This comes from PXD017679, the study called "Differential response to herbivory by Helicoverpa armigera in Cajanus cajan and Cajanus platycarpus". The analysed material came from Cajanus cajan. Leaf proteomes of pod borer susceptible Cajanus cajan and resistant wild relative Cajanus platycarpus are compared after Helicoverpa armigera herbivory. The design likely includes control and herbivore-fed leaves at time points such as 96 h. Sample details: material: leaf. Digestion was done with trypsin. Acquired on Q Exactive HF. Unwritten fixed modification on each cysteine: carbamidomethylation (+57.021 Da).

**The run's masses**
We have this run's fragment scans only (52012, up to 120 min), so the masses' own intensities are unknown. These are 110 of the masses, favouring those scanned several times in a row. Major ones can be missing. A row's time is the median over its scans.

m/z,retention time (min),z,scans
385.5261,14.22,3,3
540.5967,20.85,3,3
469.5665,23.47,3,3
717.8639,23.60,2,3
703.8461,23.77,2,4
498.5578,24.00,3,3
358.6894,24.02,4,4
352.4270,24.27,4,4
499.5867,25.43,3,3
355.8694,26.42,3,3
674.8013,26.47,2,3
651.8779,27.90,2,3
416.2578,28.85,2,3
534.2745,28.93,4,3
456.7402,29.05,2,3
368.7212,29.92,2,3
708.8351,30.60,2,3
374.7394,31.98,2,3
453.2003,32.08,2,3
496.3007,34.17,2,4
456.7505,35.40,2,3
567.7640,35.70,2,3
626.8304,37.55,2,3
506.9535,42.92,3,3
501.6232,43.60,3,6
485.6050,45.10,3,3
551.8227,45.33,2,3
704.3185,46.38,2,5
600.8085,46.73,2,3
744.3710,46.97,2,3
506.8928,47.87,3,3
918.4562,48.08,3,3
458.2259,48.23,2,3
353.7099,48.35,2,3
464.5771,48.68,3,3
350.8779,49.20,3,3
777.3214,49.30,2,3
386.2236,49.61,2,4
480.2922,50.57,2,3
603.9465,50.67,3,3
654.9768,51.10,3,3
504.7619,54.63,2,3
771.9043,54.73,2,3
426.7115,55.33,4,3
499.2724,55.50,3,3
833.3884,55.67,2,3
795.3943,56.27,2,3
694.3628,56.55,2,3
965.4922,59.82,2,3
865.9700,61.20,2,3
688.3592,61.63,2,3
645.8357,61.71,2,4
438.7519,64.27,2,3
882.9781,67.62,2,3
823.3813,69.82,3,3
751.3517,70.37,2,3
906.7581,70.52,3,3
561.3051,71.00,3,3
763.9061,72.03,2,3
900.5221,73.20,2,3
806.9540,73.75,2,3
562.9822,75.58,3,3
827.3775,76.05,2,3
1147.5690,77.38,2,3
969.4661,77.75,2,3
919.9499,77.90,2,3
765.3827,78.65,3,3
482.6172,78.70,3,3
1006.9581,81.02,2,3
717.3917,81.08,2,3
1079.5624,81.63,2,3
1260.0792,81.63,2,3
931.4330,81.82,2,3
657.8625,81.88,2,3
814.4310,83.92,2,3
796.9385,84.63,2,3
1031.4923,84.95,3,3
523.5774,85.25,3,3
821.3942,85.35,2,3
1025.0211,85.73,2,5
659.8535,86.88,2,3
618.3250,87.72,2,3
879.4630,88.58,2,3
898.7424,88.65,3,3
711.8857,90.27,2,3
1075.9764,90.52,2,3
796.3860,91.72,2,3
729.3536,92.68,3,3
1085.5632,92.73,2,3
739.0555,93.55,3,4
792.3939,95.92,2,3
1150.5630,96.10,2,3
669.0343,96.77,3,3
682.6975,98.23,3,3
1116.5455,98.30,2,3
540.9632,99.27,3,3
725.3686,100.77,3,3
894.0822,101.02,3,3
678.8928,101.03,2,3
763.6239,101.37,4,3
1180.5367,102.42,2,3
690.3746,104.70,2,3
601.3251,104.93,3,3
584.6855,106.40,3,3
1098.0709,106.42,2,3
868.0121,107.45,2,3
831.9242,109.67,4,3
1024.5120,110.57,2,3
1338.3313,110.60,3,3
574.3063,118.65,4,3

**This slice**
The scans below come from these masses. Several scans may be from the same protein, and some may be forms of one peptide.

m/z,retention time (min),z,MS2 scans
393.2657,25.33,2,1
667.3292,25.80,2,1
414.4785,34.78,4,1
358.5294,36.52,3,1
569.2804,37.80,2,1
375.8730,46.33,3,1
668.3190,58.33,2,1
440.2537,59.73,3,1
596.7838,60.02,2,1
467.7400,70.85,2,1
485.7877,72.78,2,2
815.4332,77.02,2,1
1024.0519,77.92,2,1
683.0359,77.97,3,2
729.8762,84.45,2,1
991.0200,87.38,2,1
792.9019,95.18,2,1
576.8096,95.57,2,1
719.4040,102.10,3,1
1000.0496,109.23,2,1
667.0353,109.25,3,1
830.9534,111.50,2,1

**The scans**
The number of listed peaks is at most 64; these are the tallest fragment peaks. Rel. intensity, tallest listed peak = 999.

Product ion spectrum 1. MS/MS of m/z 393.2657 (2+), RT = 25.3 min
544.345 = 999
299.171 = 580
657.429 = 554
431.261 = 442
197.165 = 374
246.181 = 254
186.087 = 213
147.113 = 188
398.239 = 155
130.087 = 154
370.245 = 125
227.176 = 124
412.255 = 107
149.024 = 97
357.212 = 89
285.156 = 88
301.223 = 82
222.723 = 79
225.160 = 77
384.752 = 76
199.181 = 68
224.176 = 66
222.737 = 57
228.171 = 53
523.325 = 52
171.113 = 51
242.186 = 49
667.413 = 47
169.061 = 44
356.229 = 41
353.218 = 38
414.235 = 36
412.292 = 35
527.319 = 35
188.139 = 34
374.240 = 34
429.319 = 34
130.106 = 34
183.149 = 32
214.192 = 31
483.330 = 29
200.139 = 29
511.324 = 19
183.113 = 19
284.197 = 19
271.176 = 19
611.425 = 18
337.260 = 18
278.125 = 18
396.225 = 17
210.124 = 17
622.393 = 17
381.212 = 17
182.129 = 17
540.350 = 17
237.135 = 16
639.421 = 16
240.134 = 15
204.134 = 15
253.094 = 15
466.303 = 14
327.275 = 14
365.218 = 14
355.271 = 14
Candidate sequences:
  KILGQVK (99%)
Source protein: Elongation factor 1-gamma (KK1_017791, A0A151T893)
Peak labels: 544.35 = y5, 299.17 = internal LGQ, 657.43 = y6, 431.26 = y4, 246.18 = y2, 186.09 = internal GQ, 147.11 = y1, 398.24 = internal LGQV, 130.09 = y1-NH3, 227.18 = internal IL, 412.26 = internal ILGQ, 357.21 = y3-NH3, 285.16 = internal GQV, 225.16 = b2-NH3, 384.75 = p-NH3++, 199.18 = internal IL-CO, 224.18 = b2-H2O, 228.17 = y2-H2O, 523.33 = b5-NH3, 171.11 = internal LG, 242.19 = b2, 356.23 = y3-H2O, 414.24 = y4-NH3, 412.29 = b4, 527.32 = y5-NH3, 374.24 = y3, 214.19 = a2, 284.20 = internal ILG, 611.43 = a6, 337.26 = b3-H2O, 622.39 = b6-NH3, 540.35 = b5, 639.42 = b6, 327.28 = a3, 355.27 = b3

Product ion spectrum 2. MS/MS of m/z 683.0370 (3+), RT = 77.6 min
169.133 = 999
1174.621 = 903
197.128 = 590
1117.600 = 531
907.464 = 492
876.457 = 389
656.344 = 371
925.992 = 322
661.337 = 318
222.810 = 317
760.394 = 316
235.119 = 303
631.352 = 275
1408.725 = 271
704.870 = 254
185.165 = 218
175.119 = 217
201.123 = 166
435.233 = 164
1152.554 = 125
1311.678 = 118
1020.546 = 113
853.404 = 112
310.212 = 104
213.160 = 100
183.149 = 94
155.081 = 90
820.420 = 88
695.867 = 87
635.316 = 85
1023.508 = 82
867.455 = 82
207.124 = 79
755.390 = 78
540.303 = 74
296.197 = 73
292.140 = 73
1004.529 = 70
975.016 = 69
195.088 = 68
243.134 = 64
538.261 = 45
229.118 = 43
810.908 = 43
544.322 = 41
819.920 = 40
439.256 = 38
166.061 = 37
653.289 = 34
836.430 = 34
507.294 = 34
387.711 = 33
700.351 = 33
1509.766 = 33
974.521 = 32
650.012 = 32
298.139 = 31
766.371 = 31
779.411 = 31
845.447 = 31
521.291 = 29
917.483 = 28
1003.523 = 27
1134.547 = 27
Candidate sequences: no confident match

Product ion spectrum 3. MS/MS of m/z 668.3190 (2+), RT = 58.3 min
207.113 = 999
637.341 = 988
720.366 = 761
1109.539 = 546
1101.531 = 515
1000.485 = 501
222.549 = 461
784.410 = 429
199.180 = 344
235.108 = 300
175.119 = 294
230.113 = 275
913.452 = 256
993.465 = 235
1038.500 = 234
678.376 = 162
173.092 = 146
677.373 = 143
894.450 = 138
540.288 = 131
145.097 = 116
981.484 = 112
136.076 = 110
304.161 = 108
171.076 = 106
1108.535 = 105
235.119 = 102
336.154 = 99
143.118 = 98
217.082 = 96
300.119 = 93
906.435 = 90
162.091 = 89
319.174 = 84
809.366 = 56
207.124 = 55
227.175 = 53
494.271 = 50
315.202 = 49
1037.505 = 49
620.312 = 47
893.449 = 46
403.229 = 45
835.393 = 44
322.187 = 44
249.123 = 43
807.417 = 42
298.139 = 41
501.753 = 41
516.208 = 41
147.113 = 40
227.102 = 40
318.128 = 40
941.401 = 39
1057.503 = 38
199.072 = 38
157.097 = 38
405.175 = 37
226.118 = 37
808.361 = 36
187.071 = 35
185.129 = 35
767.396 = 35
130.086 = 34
Candidate sequences:
  SFTSEFPHVER (99%)
Source protein: Elongation factor 1-gamma (KK1_017791, A0A151T893)
Peak labels: 207.11 = a2, 637.34 = y5, 1101.53 = y9, 1000.49 = y8, 784.41 = y6, 235.11 = b2, 175.12 = y1, 913.45 = y7, 540.29 = y4, 304.16 = y2, 235.12 = internal PH, 336.15 = b3, 217.08 = internal SE, 300.12 = internal TSE-H2O, 319.17 = y5++, 207.12 = internal PH-CO, 620.31 = y5-NH3, 403.23 = y3, 249.12 = internal FT, 318.13 = internal TSE, 199.07 = internal SE-H2O, 405.18 = b4-H2O
Further peaks fit a co-eluting peptide: LIAGSSEGGAAVFR (2+, m/z 667.86): 227.18 = b2, 322.19 = y2, 677.37 = y7, 893.45 = y9, 1037.51 = y11, 1108.54 = y12

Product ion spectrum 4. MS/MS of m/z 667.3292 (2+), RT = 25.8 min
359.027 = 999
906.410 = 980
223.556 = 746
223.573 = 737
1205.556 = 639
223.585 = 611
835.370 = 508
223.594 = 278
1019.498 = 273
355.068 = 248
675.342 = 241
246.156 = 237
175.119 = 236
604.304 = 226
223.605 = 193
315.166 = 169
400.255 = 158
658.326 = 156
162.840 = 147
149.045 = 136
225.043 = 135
Candidate sequences:
  KGEIACATAGEAR (99%)
Source protein: START domain-containing protein (KK1_032156, A0A151RUS7)
Peak labels: 906.41 = y9, 1205.56 = y12, 835.37 = y8, 1019.50 = y10, 675.34 = y7, 246.16 = y2, 175.12 = y1, 604.30 = y6, 315.17 = b3, 658.33 = p-H2O++

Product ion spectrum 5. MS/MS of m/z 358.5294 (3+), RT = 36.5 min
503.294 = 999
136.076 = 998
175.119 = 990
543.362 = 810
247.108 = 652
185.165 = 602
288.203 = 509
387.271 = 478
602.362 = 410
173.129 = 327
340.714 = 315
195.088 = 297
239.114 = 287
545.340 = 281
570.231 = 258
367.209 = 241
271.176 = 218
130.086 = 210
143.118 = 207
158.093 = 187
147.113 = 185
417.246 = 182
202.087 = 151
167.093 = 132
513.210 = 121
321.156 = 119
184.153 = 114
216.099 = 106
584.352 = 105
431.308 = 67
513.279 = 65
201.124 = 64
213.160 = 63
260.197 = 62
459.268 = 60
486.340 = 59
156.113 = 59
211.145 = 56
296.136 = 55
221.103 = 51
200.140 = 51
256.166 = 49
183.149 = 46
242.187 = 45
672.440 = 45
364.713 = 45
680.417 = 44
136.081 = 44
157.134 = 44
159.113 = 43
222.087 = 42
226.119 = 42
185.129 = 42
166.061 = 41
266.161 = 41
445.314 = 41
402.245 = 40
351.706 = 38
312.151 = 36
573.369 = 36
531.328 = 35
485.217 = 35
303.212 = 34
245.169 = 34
Candidate sequences:
  EYTHGVVIR (99%)
Source protein: Stress-response A/B barrel domain-containing protein (KK1_011847, A0A151TEY5)
Peak labels: 136.08 = immonium Y, 175.12 = y1, 543.36 = y5, 185.17 = internal VI-CO, 288.20 = y2, 387.27 = y3, 340.71 = y6++, 195.09 = internal HG, 239.11 = internal TH, 570.23 = b5-H2O, 271.18 = y2-NH3, 158.09 = y1-NH3, 167.09 = internal HG-CO, 513.21 = b4-H2O, 213.16 = internal VI, 486.34 = y4, 296.14 = internal THG, 221.10 = internal TH-H2O, 256.17 = internal GVV, 680.42 = y6

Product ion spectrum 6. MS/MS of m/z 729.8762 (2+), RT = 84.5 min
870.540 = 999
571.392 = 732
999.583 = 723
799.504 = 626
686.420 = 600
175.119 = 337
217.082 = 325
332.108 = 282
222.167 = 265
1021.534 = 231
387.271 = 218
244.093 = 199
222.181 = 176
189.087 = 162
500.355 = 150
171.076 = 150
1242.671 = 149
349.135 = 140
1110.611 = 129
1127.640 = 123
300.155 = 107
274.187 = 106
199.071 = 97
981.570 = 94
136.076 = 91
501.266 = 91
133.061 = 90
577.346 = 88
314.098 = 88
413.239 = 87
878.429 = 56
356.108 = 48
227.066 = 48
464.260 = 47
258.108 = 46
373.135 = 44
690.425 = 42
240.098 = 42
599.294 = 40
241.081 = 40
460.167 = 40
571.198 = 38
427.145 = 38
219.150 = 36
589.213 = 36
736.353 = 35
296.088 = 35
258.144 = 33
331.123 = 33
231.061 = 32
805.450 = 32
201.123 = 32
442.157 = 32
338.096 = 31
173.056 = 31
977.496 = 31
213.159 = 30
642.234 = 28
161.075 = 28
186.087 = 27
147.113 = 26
Candidate sequences:
  TDDQEALDALLVR (99%)
Source protein: Uncharacterized protein ycf39 (KK1_000005, A0A151SG86)
Peak labels: 870.54 = y8, 571.39 = y5, 999.58 = y9, 799.50 = y7, 686.42 = y6, 175.12 = y1, 217.08 = b2, 332.11 = b3, 387.27 = y3, 244.09 = internal DQ, 189.09 = a2, 500.36 = y4, 1242.67 = y11, 1110.61 = y10-NH3, 1127.64 = y10, 300.16 = internal ALD, 274.19 = y2, 199.07 = b2-H2O, 981.57 = y9-H2O, 314.10 = b3-H2O, 413.24 = internal LDAL, 258.11 = internal QE, 373.14 = internal DQE, 240.10 = internal QE-H2O, 460.17 = b4, 571.20 = b5-H2O, 589.21 = b5, 231.06 = internal DD, 442.16 = b4-H2O, 213.16 = internal LV, 642.23 = b6-H2O

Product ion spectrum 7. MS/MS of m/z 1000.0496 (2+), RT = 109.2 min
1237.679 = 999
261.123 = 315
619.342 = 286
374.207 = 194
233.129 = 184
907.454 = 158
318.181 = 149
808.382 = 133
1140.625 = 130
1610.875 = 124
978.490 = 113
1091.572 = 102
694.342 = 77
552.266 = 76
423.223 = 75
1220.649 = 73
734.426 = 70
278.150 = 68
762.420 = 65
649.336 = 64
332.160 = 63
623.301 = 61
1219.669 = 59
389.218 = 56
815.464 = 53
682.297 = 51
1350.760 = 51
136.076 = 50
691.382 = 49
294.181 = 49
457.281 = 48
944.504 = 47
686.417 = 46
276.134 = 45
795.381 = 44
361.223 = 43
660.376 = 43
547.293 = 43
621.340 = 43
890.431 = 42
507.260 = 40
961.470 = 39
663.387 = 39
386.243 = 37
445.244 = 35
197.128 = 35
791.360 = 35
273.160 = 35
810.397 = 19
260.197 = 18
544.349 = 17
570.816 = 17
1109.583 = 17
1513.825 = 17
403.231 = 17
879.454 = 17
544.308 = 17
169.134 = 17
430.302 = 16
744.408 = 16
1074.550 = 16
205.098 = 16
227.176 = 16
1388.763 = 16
Candidate sequences:
  LGFAPYLPPVEEAANVALK (99%)
Source protein: Elongation factor 1-gamma (KK1_017791, A0A151T893)
Peak labels: 1237.68 = y12, 261.12 = internal PY, 619.34 = y12++, 374.21 = internal PYL, 233.13 = internal PY-CO, 318.18 = b3, 1140.63 = y11, 1610.88 = y15, 552.27 = internal PPVEE, 423.22 = internal PPVE, 1220.65 = y12-NH3, 734.43 = a7, 762.42 = b7, 649.34 = b6, 332.16 = internal APY, 623.30 = internal PPVEEA, 1219.67 = y12-H2O, 389.22 = b4, 815.46 = y8, 1350.76 = y13, 136.08 = immonium Y, 294.18 = internal PPV, 944.50 = y9, 686.42 = y7, 276.13 = internal GFA, 361.22 = a4, 621.34 = a6, 445.24 = internal APYL, 197.13 = internal PV, 260.20 = y2, 544.35 = y5, 570.82 = y11++, 1513.83 = y14, 169.13 = internal PV-CO, 430.30 = y4, 744.41 = b7-H2O, 205.10 = internal GF

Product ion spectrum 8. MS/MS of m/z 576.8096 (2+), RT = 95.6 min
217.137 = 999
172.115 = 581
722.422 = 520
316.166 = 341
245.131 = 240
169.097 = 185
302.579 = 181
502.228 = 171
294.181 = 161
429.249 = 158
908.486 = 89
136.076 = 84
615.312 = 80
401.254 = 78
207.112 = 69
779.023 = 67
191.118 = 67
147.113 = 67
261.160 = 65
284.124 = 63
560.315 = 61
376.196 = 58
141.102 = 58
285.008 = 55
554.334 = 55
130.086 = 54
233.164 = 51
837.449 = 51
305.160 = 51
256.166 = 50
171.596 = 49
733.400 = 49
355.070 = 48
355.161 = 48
Candidate sequences:
  MLADPAFLFK (99%)
Source protein: Protein RETICULATA, chloroplastic (KK1_032497, A0A151RTR2)
Peak labels: 217.14 = a2, 722.42 = y6, 316.17 = b3, 245.13 = b2, 169.10 = internal PA, 294.18 = y2, 429.25 = internal PAFL, 908.49 = y8, 147.11 = y1, 261.16 = internal FL, 284.12 = internal ADP, 141.10 = internal PA-CO, 554.33 = y4, 130.09 = y1-NH3, 233.16 = internal FL-CO, 837.45 = y7, 355.16 = internal ADPA

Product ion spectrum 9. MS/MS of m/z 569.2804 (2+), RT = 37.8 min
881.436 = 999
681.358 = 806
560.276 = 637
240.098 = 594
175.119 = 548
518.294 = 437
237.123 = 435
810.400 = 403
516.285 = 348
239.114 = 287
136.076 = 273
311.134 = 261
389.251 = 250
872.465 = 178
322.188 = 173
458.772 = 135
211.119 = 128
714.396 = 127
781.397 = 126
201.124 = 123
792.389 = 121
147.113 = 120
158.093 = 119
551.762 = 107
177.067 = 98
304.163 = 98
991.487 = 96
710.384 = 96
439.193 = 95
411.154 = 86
Candidate sequences:
  QQAEYELTR (99%)
Source protein: START domain-containing protein (KK1_032156, A0A151RUS7)
Peak labels: 881.44 = y7, 681.36 = y5, 560.28 = p-H2O++, 240.10 = b2-NH3, 175.12 = y1, 518.29 = y4, 810.40 = y6, 239.11 = b2-H2O, 136.08 = immonium Y, 311.13 = b3-NH3, 389.25 = y3, 792.39 = y6-H2O, 158.09 = y1-NH3, 991.49 = y8-H2O, 439.19 = b4-H2O

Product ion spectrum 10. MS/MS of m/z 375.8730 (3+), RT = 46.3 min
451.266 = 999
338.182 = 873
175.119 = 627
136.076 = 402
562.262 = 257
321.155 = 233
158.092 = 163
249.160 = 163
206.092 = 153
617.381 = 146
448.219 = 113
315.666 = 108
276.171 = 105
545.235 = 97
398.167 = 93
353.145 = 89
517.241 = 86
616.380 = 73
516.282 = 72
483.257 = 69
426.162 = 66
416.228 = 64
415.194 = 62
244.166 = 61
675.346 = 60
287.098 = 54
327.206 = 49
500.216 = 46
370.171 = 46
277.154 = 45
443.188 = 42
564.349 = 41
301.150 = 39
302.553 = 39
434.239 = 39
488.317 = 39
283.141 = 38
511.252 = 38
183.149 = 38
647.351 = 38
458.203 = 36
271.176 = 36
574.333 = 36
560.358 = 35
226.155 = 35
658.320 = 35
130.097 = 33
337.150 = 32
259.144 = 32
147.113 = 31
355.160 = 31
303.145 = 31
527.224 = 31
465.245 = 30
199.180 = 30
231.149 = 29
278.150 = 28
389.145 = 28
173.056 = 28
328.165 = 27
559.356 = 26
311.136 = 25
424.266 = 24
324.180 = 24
Candidate sequences:
  FKGDNILYR (99%)
Source protein: Elongation factor 1-gamma (KK1_017791, A0A151T893)
Peak labels: 451.27 = y3, 338.18 = y2, 175.12 = y1, 136.08 = immonium Y, 562.26 = b5, 321.16 = y2-NH3, 158.09 = y1-NH3, 249.16 = internal LY-CO, 448.22 = b4, 276.17 = b2, 545.24 = b5-NH3, 415.19 = internal KGDN, 675.35 = b6, 287.10 = internal GDN, 277.15 = internal LY, 564.35 = y4, 301.15 = internal KGD, 434.24 = y3-NH3, 647.35 = a6, 658.32 = b6-NH3, 259.14 = b2-NH3, 173.06 = internal GD

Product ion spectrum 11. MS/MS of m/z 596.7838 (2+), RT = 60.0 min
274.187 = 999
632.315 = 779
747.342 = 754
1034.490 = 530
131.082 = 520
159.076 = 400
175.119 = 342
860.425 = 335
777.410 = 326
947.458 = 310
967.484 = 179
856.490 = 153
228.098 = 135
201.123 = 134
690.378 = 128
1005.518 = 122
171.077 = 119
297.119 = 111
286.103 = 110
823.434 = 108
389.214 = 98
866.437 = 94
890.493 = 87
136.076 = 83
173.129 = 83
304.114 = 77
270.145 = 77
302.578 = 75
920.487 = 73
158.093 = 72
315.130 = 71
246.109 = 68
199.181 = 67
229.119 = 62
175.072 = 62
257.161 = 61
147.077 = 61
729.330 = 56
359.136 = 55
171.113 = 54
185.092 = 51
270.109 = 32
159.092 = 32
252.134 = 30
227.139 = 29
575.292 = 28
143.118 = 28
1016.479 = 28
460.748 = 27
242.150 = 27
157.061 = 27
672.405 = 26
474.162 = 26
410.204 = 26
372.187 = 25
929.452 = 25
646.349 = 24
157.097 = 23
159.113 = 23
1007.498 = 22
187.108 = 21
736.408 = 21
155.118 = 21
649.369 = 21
Candidate sequences:
  SASSLDGWDVR (99%)
Source protein: Uncharacterized protein ycf39 (KK1_000005, A0A151SG86)
Peak labels: 274.19 = y2, 632.32 = y5, 747.34 = y6, 1034.49 = y9, 131.08 = a2, 159.08 = b2, 175.12 = y1, 860.43 = y7, 947.46 = y8, 228.10 = b3-H2O, 201.12 = internal SL, 389.21 = y3, 173.13 = internal SL-CO, 158.09 = y1-NH3, 315.13 = b4-H2O, 246.11 = b3, 229.12 = internal LD, 175.07 = internal SS, 257.16 = y2-NH3, 147.08 = internal SS-CO, 729.33 = y6-H2O, 359.14 = internal DGW, 159.09 = immonium W, 575.29 = y4, 1016.48 = y9-H2O, 157.06 = internal SS-H2O, 474.16 = internal DGWD, 372.19 = y3-NH3, 929.45 = y8-H2O

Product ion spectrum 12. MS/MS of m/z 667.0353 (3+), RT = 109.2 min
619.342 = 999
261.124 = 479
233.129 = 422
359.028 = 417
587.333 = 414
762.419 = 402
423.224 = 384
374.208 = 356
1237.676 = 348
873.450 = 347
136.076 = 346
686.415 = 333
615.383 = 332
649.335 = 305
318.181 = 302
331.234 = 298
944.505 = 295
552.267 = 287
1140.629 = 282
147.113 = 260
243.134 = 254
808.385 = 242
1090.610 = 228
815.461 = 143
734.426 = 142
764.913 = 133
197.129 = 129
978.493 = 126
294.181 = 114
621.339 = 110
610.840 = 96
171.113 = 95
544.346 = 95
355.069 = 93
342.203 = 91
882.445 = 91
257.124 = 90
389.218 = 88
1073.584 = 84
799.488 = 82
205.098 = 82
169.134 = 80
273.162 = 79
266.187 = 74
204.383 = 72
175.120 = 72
Same neutral mass as scan 7, at another charge and at about the same time. The peaks in common include that scan's b7, y5, y7, y8, y9, y11, y12 and y12++.
Candidate sequences:
  LGFAPYLPPVEEAANVALK (99%)
Source protein: Elongation factor 1-gamma (KK1_017791, A0A151T893)
Peak labels: 619.34 = y12++, 261.12 = internal PY, 233.13 = internal PY-CO, 762.42 = b7, 423.22 = internal PPVE, 374.21 = internal PYL, 1237.68 = y12, 136.08 = immonium Y, 686.42 = y7, 615.38 = y6, 649.34 = b6, 318.18 = b3, 331.23 = y3, 944.51 = y9, 552.27 = internal PPVEE, 1140.63 = y11, 147.11 = y1, 815.46 = y8, 734.43 = a7, 197.13 = internal PV, 294.18 = internal PPV, 621.34 = a6, 171.11 = b2, 544.35 = y5, 257.12 = internal AAN, 389.22 = b4, 205.10 = internal GF, 169.13 = internal PV-CO

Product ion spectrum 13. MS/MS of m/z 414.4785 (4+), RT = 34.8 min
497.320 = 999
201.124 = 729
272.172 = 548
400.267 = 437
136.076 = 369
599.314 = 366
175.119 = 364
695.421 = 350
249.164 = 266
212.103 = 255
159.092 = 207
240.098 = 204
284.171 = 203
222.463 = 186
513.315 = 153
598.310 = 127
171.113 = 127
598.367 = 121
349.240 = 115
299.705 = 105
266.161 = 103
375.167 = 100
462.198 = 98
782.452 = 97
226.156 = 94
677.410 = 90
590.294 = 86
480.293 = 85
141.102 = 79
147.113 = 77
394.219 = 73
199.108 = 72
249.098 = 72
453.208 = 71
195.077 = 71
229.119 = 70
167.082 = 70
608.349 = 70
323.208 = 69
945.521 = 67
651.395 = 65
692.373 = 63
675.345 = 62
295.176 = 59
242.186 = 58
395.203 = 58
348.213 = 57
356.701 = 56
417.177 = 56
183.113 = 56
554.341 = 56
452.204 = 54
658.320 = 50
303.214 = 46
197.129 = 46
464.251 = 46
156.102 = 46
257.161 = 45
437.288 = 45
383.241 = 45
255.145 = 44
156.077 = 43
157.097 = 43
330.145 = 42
Candidate sequences: none found

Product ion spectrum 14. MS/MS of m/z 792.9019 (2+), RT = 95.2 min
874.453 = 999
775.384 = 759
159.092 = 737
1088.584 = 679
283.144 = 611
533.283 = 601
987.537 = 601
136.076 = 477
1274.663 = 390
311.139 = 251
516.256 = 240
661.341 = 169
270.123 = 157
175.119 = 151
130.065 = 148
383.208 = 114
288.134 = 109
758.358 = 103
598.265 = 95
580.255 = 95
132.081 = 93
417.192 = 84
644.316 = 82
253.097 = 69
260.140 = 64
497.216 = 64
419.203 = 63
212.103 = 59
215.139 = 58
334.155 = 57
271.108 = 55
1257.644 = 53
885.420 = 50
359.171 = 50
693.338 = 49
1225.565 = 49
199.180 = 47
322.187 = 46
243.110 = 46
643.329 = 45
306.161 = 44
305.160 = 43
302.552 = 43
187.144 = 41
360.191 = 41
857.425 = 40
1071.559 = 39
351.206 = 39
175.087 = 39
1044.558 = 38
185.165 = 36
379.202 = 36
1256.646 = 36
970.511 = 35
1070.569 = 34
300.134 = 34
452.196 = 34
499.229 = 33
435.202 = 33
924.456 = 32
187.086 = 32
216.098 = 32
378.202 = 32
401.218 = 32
Candidate sequences:
  YFWTLVNQPNFR (99%)
Source protein: Elongation factor 1-gamma (KK1_017791, A0A151T893)
Peak labels: 874.45 = y7, 775.38 = y6, 159.09 = immonium W, 1088.58 = y9, 283.14 = a2, 533.28 = y4, 987.54 = y8, 136.08 = immonium Y, 1274.66 = y10, 311.14 = b2, 516.26 = y4-NH3, 661.34 = y5, 270.12 = internal WT-H2O, 175.12 = y1, 383.21 = internal WTL-H2O, 288.13 = internal WT, 758.36 = y6-NH3, 598.27 = b4, 580.26 = b4-H2O, 417.19 = internal FWT-H2O, 644.32 = y5-NH3, 260.14 = internal WT-CO, 497.22 = b3, 419.20 = y3-NH3, 212.10 = internal PN, 215.14 = internal TL, 334.16 = internal FW, 1257.64 = y10-NH3, 359.17 = internal PNF, 693.34 = b5-H2O, 322.19 = y2, 243.11 = internal NQ, 306.16 = internal FW-CO, 305.16 = y2-NH3, 187.14 = internal TL-CO, 857.43 = y7-NH3, 1071.56 = y9-NH3, 1256.65 = y10-H2O, 970.51 = y8-NH3, 1070.57 = y9-H2O, 435.20 = internal FWT, 924.46 = b7, 401.22 = internal WTL

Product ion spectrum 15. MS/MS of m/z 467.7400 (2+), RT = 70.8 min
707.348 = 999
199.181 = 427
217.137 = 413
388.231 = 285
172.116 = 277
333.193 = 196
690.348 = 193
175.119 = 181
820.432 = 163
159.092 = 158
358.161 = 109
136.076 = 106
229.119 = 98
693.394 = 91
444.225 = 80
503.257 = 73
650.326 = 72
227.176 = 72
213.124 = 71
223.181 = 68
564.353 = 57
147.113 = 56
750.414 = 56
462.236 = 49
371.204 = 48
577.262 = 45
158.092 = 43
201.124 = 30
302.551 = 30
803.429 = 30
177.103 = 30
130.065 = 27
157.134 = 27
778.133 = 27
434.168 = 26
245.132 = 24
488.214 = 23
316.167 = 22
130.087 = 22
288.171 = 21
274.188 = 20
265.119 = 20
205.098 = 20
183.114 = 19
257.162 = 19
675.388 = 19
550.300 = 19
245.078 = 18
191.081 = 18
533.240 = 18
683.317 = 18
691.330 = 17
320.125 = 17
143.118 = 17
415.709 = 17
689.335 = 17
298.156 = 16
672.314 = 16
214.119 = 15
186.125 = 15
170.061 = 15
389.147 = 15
Candidate sequences:
  MILDEWK (99%)
Source protein: Elongation factor 1-gamma (KK1_017791, A0A151T893)
Peak labels: 217.14 = a2, 333.19 = y2, 690.35 = y5, 159.09 = immonium W, 358.16 = internal LDE, 444.23 = y3-H2O, 147.11 = y1, 462.24 = y3, 577.26 = y4, 803.43 = y6, 245.13 = b2, 316.17 = y2-NH3, 130.09 = y1-NH3

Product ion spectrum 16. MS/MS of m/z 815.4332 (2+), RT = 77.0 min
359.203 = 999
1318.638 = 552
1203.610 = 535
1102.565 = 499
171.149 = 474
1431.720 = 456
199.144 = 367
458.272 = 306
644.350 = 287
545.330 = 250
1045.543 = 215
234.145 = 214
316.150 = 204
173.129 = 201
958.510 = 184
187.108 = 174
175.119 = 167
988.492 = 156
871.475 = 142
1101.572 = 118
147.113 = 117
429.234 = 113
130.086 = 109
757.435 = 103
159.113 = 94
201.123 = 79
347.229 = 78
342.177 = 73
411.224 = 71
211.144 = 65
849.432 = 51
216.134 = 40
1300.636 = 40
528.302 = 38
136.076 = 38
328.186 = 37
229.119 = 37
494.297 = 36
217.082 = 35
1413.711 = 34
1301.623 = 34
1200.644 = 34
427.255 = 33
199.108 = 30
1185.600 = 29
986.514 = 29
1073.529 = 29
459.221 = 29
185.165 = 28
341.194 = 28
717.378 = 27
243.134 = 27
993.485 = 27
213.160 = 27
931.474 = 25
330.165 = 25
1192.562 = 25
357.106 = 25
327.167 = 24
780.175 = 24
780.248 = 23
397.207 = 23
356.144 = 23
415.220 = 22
Candidate sequences:
  SVEIVIGDVGDPTTVK selected as M+1 (90%)
Source protein: Uncharacterized protein ycf39 (KK1_000005, A0A151SG86)
Peak labels: 545.33 = y5, 316.15 = b3, 187.11 = b2, 988.49 = y10, 1101.57 = y11, 147.11 = y1, 429.23 = b4, 130.09 = y1-NH3, 159.11 = a2, 347.23 = y3, 411.22 = b4-H2O, 528.30 = b5, 1200.64 = y12, 717.38 = y7, 931.47 = y9

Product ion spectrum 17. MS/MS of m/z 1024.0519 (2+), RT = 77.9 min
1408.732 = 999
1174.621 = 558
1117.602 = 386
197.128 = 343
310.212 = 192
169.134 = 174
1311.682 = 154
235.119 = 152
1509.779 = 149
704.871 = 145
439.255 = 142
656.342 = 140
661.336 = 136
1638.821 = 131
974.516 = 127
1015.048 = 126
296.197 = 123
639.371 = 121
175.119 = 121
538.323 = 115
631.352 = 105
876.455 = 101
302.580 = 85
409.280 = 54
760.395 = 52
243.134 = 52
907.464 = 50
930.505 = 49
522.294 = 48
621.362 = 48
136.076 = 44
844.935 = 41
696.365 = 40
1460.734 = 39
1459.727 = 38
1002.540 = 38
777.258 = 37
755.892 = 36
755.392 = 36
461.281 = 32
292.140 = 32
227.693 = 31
Candidate sequences: none found

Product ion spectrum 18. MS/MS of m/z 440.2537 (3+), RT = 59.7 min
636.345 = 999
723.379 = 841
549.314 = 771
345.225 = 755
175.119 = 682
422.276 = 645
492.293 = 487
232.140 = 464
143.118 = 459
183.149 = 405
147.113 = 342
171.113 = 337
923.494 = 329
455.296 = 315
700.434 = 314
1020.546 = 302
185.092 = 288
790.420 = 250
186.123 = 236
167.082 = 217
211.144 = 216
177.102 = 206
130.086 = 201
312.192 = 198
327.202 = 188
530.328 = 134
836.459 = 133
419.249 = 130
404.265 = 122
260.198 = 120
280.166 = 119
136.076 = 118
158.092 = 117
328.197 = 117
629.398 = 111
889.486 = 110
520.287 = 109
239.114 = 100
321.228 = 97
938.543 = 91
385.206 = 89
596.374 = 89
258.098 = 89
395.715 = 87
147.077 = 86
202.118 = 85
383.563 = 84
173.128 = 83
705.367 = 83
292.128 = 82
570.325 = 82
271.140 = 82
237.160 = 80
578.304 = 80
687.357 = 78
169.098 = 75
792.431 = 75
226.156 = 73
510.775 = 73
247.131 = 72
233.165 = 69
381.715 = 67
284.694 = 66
Candidate sequences:
  IGKPSISSGFLGR (99%)
Source protein: Protein RETICULATA, chloroplastic (KK1_032497, A0A151RTR2)
Peak labels: 636.35 = y6, 723.38 = y7, 549.31 = y5, 345.23 = y3, 175.12 = y1, 492.29 = y4, 232.14 = y2, 143.12 = a2, 171.11 = b2, 923.49 = y9, 1020.55 = y10, 185.09 = internal PS, 186.12 = internal GK, 167.08 = internal PS-H2O, 836.46 = y8, 158.09 = y1-NH3, 328.20 = y3-NH3, 385.21 = internal PSIS, 596.37 = b6, 705.37 = y7-H2O, 292.13 = internal SGF, 226.16 = internal KP, 510.78 = y10++

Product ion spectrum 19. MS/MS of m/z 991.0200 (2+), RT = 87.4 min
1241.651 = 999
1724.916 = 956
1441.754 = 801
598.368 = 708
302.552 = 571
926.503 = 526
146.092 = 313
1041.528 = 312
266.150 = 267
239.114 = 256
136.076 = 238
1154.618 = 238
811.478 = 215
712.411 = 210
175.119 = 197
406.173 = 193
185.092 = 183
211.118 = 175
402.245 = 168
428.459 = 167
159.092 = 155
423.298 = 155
Candidate sequences:
  QQPSVSLSLDDVNPVGLGR (99%)
Source protein: Uncharacterized protein ycf39 (KK1_000005, A0A151SG86)
Peak labels: 1241.65 = y12, 1724.92 = y17, 1441.75 = y14, 598.37 = y6, 926.50 = y9, 1041.53 = y10, 239.11 = b2-H2O, 1154.62 = y11, 811.48 = y8, 712.41 = y7, 175.12 = y1, 185.09 = internal PS, 402.25 = y4

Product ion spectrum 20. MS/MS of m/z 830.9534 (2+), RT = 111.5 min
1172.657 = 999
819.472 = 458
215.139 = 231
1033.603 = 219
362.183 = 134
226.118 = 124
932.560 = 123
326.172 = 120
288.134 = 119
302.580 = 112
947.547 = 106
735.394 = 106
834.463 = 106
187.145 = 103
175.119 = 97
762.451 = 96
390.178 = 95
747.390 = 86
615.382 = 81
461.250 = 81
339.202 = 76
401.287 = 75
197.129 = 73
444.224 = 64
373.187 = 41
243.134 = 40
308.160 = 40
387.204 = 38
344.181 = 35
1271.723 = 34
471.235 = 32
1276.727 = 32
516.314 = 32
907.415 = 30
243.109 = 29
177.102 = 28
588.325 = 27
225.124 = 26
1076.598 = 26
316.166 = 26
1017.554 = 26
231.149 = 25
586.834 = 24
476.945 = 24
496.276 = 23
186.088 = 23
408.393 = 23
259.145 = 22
Candidate sequences:
  GFGGAVPQIVFWNLR (99%)
Source protein: Uncharacterized protein L728 family (KK1_011984, A0A151TFA1)
Peak labels: 1172.66 = y9, 362.18 = a5, 947.55 = y7, 735.39 = y5, 834.46 = y6, 175.12 = y1, 390.18 = b5, 339.20 = internal PQI, 1271.72 = y10, 471.24 = b6-H2O, 177.10 = a2, 588.33 = y4, 586.83 = y9++, 186.09 = internal GGA

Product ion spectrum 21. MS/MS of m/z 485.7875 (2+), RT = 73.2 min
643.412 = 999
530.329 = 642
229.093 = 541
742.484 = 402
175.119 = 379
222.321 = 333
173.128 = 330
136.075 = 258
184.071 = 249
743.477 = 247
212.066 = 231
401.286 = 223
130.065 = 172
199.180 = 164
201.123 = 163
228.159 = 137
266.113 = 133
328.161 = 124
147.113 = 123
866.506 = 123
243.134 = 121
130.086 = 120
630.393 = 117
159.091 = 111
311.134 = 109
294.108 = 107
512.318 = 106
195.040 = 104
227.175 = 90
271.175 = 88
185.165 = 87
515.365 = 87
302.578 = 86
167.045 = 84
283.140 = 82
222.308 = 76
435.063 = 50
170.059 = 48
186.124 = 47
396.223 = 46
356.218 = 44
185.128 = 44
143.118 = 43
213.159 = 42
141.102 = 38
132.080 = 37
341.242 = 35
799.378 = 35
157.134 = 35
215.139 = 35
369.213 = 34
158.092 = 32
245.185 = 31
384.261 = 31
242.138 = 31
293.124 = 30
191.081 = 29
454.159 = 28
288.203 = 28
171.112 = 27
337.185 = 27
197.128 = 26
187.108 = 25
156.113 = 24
Candidate sequences:
  NNLDILLR (55%)
  something unlisted (45%)
Source protein: CCHC-type domain-containing protein (KK1_044190, A0A151QX68), if the peptide is right
Peak labels: 229.09 = b2, 742.48 = y6, 175.12 = y1, 212.07 = b2-NH3, 401.29 = y3, 271.18 = y2-NH3, 158.09 = y1-NH3, 384.26 = y3-NH3, 288.20 = y2

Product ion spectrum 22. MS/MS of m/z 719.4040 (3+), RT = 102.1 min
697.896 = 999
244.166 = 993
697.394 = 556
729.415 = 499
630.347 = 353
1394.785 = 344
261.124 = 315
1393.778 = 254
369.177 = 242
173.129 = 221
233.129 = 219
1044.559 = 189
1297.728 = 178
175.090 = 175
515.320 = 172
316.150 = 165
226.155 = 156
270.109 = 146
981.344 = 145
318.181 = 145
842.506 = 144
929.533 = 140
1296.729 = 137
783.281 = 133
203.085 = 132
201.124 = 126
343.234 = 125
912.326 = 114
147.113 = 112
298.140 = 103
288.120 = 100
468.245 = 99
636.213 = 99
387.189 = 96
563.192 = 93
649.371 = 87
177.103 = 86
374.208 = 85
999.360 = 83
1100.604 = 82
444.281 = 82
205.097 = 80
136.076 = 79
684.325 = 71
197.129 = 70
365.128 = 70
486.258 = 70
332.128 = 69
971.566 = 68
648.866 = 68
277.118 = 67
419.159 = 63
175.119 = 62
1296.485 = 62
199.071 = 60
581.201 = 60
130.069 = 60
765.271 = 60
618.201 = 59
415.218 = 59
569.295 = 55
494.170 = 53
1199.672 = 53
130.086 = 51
Candidate sequences:
  LGFAPYLPPVEEAANVALKR selected as M+1 (90%)
Source protein: Elongation factor 1-gamma (KK1_017791, A0A151T893)
Peak labels: 697.90 = y13++ 13C, 697.39 = y13++, 1394.79 = y13 13C, 1393.78 = y13, 1297.73 = y12 13C, 318.18 = b3, 1296.73 = y12, 649.37 = y12++ 13C, 1100.60 = y10, 136.08 = immonium Y, 971.57 = y9, 648.87 = y12++, 175.12 = y1, 1199.67 = y11

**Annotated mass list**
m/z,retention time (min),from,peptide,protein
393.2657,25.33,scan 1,KILGQVK,Elongation factor 1-gamma (A0A151T893)
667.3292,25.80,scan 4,KGEIACATAGEAR,START domain-containing protein (A0A151RUS7)
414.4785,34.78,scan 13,unknown,-
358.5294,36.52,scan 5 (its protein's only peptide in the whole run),EYTHGVVIR,Stress-response A/B barrel domain-containing protein (A0A151TEY5) (rests on one peptide)
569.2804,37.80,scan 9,QQAEYELTR,START domain-containing protein (A0A151RUS7)
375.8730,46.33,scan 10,FKGDNILYR,Elongation factor 1-gamma (A0A151T893)
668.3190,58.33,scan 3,SFTSEFPHVER,Elongation factor 1-gamma (A0A151T893)
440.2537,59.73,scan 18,IGKPSISSGFLGR,"Protein RETICULATA, chloroplastic (A0A151RTR2)"
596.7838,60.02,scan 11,SASSLDGWDVR,Uncharacterized protein ycf39 (A0A151SG86)
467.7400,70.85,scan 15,MILDEWK,Elongation factor 1-gamma (A0A151T893)
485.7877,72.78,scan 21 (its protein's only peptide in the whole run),NNLDILLR (uncertain),"CCHC-type domain-containing protein (A0A151QX68), if the peptide is right (rests on one peptide)"
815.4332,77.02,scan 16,SVEIVIGDVGDPTTVK selected as M+1,Uncharacterized protein ycf39 (A0A151SG86)
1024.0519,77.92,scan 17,unknown,-
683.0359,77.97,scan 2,unknown,-
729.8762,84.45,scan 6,TDDQEALDALLVR,Uncharacterized protein ycf39 (A0A151SG86)
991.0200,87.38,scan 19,QQPSVSLSLDDVNPVGLGR,Uncharacterized protein ycf39 (A0A151SG86)
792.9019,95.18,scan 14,YFWTLVNQPNFR,Elongation factor 1-gamma (A0A151T893)
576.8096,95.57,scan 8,MLADPAFLFK,"Protein RETICULATA, chloroplastic (A0A151RTR2)"
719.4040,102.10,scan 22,LGFAPYLPPVEEAANVALKR selected as M+1,Elongation factor 1-gamma (A0A151T893)
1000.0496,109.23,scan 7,LGFAPYLPPVEEAANVALK,Elongation factor 1-gamma (A0A151T893)
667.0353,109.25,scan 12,LGFAPYLPPVEEAANVALK,Elongation factor 1-gamma (A0A151T893)
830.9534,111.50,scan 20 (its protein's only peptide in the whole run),GFGGAVPQIVFWNLR,Uncharacterized protein L728 family (A0A151TFA1) (rests on one peptide)

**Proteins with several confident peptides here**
- Scans 1, 3, 7, 10, 12, 14, 15 and 22: 7 peptides of Elongation factor 1-gamma (KK1_017791, A0A151T893). These scans cover residues 42-50, 82-101, 143-172 and 237-243 of its 385 residues.
- Scans 4 and 9: 2 peptides of START domain-containing protein (KK1_032156, A0A151RUS7). These scans cover residues 113-125 and 136-144 of its 786 residues.
- Scans 6, 11, 16 and 19: 4 peptides of Uncharacterized protein ycf39 (KK1_000005, A0A151SG86). These scans cover residues 62-80, 105-117, 176-191 and 256-266 of its 415 residues.
- Scans 8 and 18: 2 peptides of Protein RETICULATA, chloroplastic (KK1_032497, A0A151RTR2). These scans cover residues 220-229 and 284-296 of its 442 residues.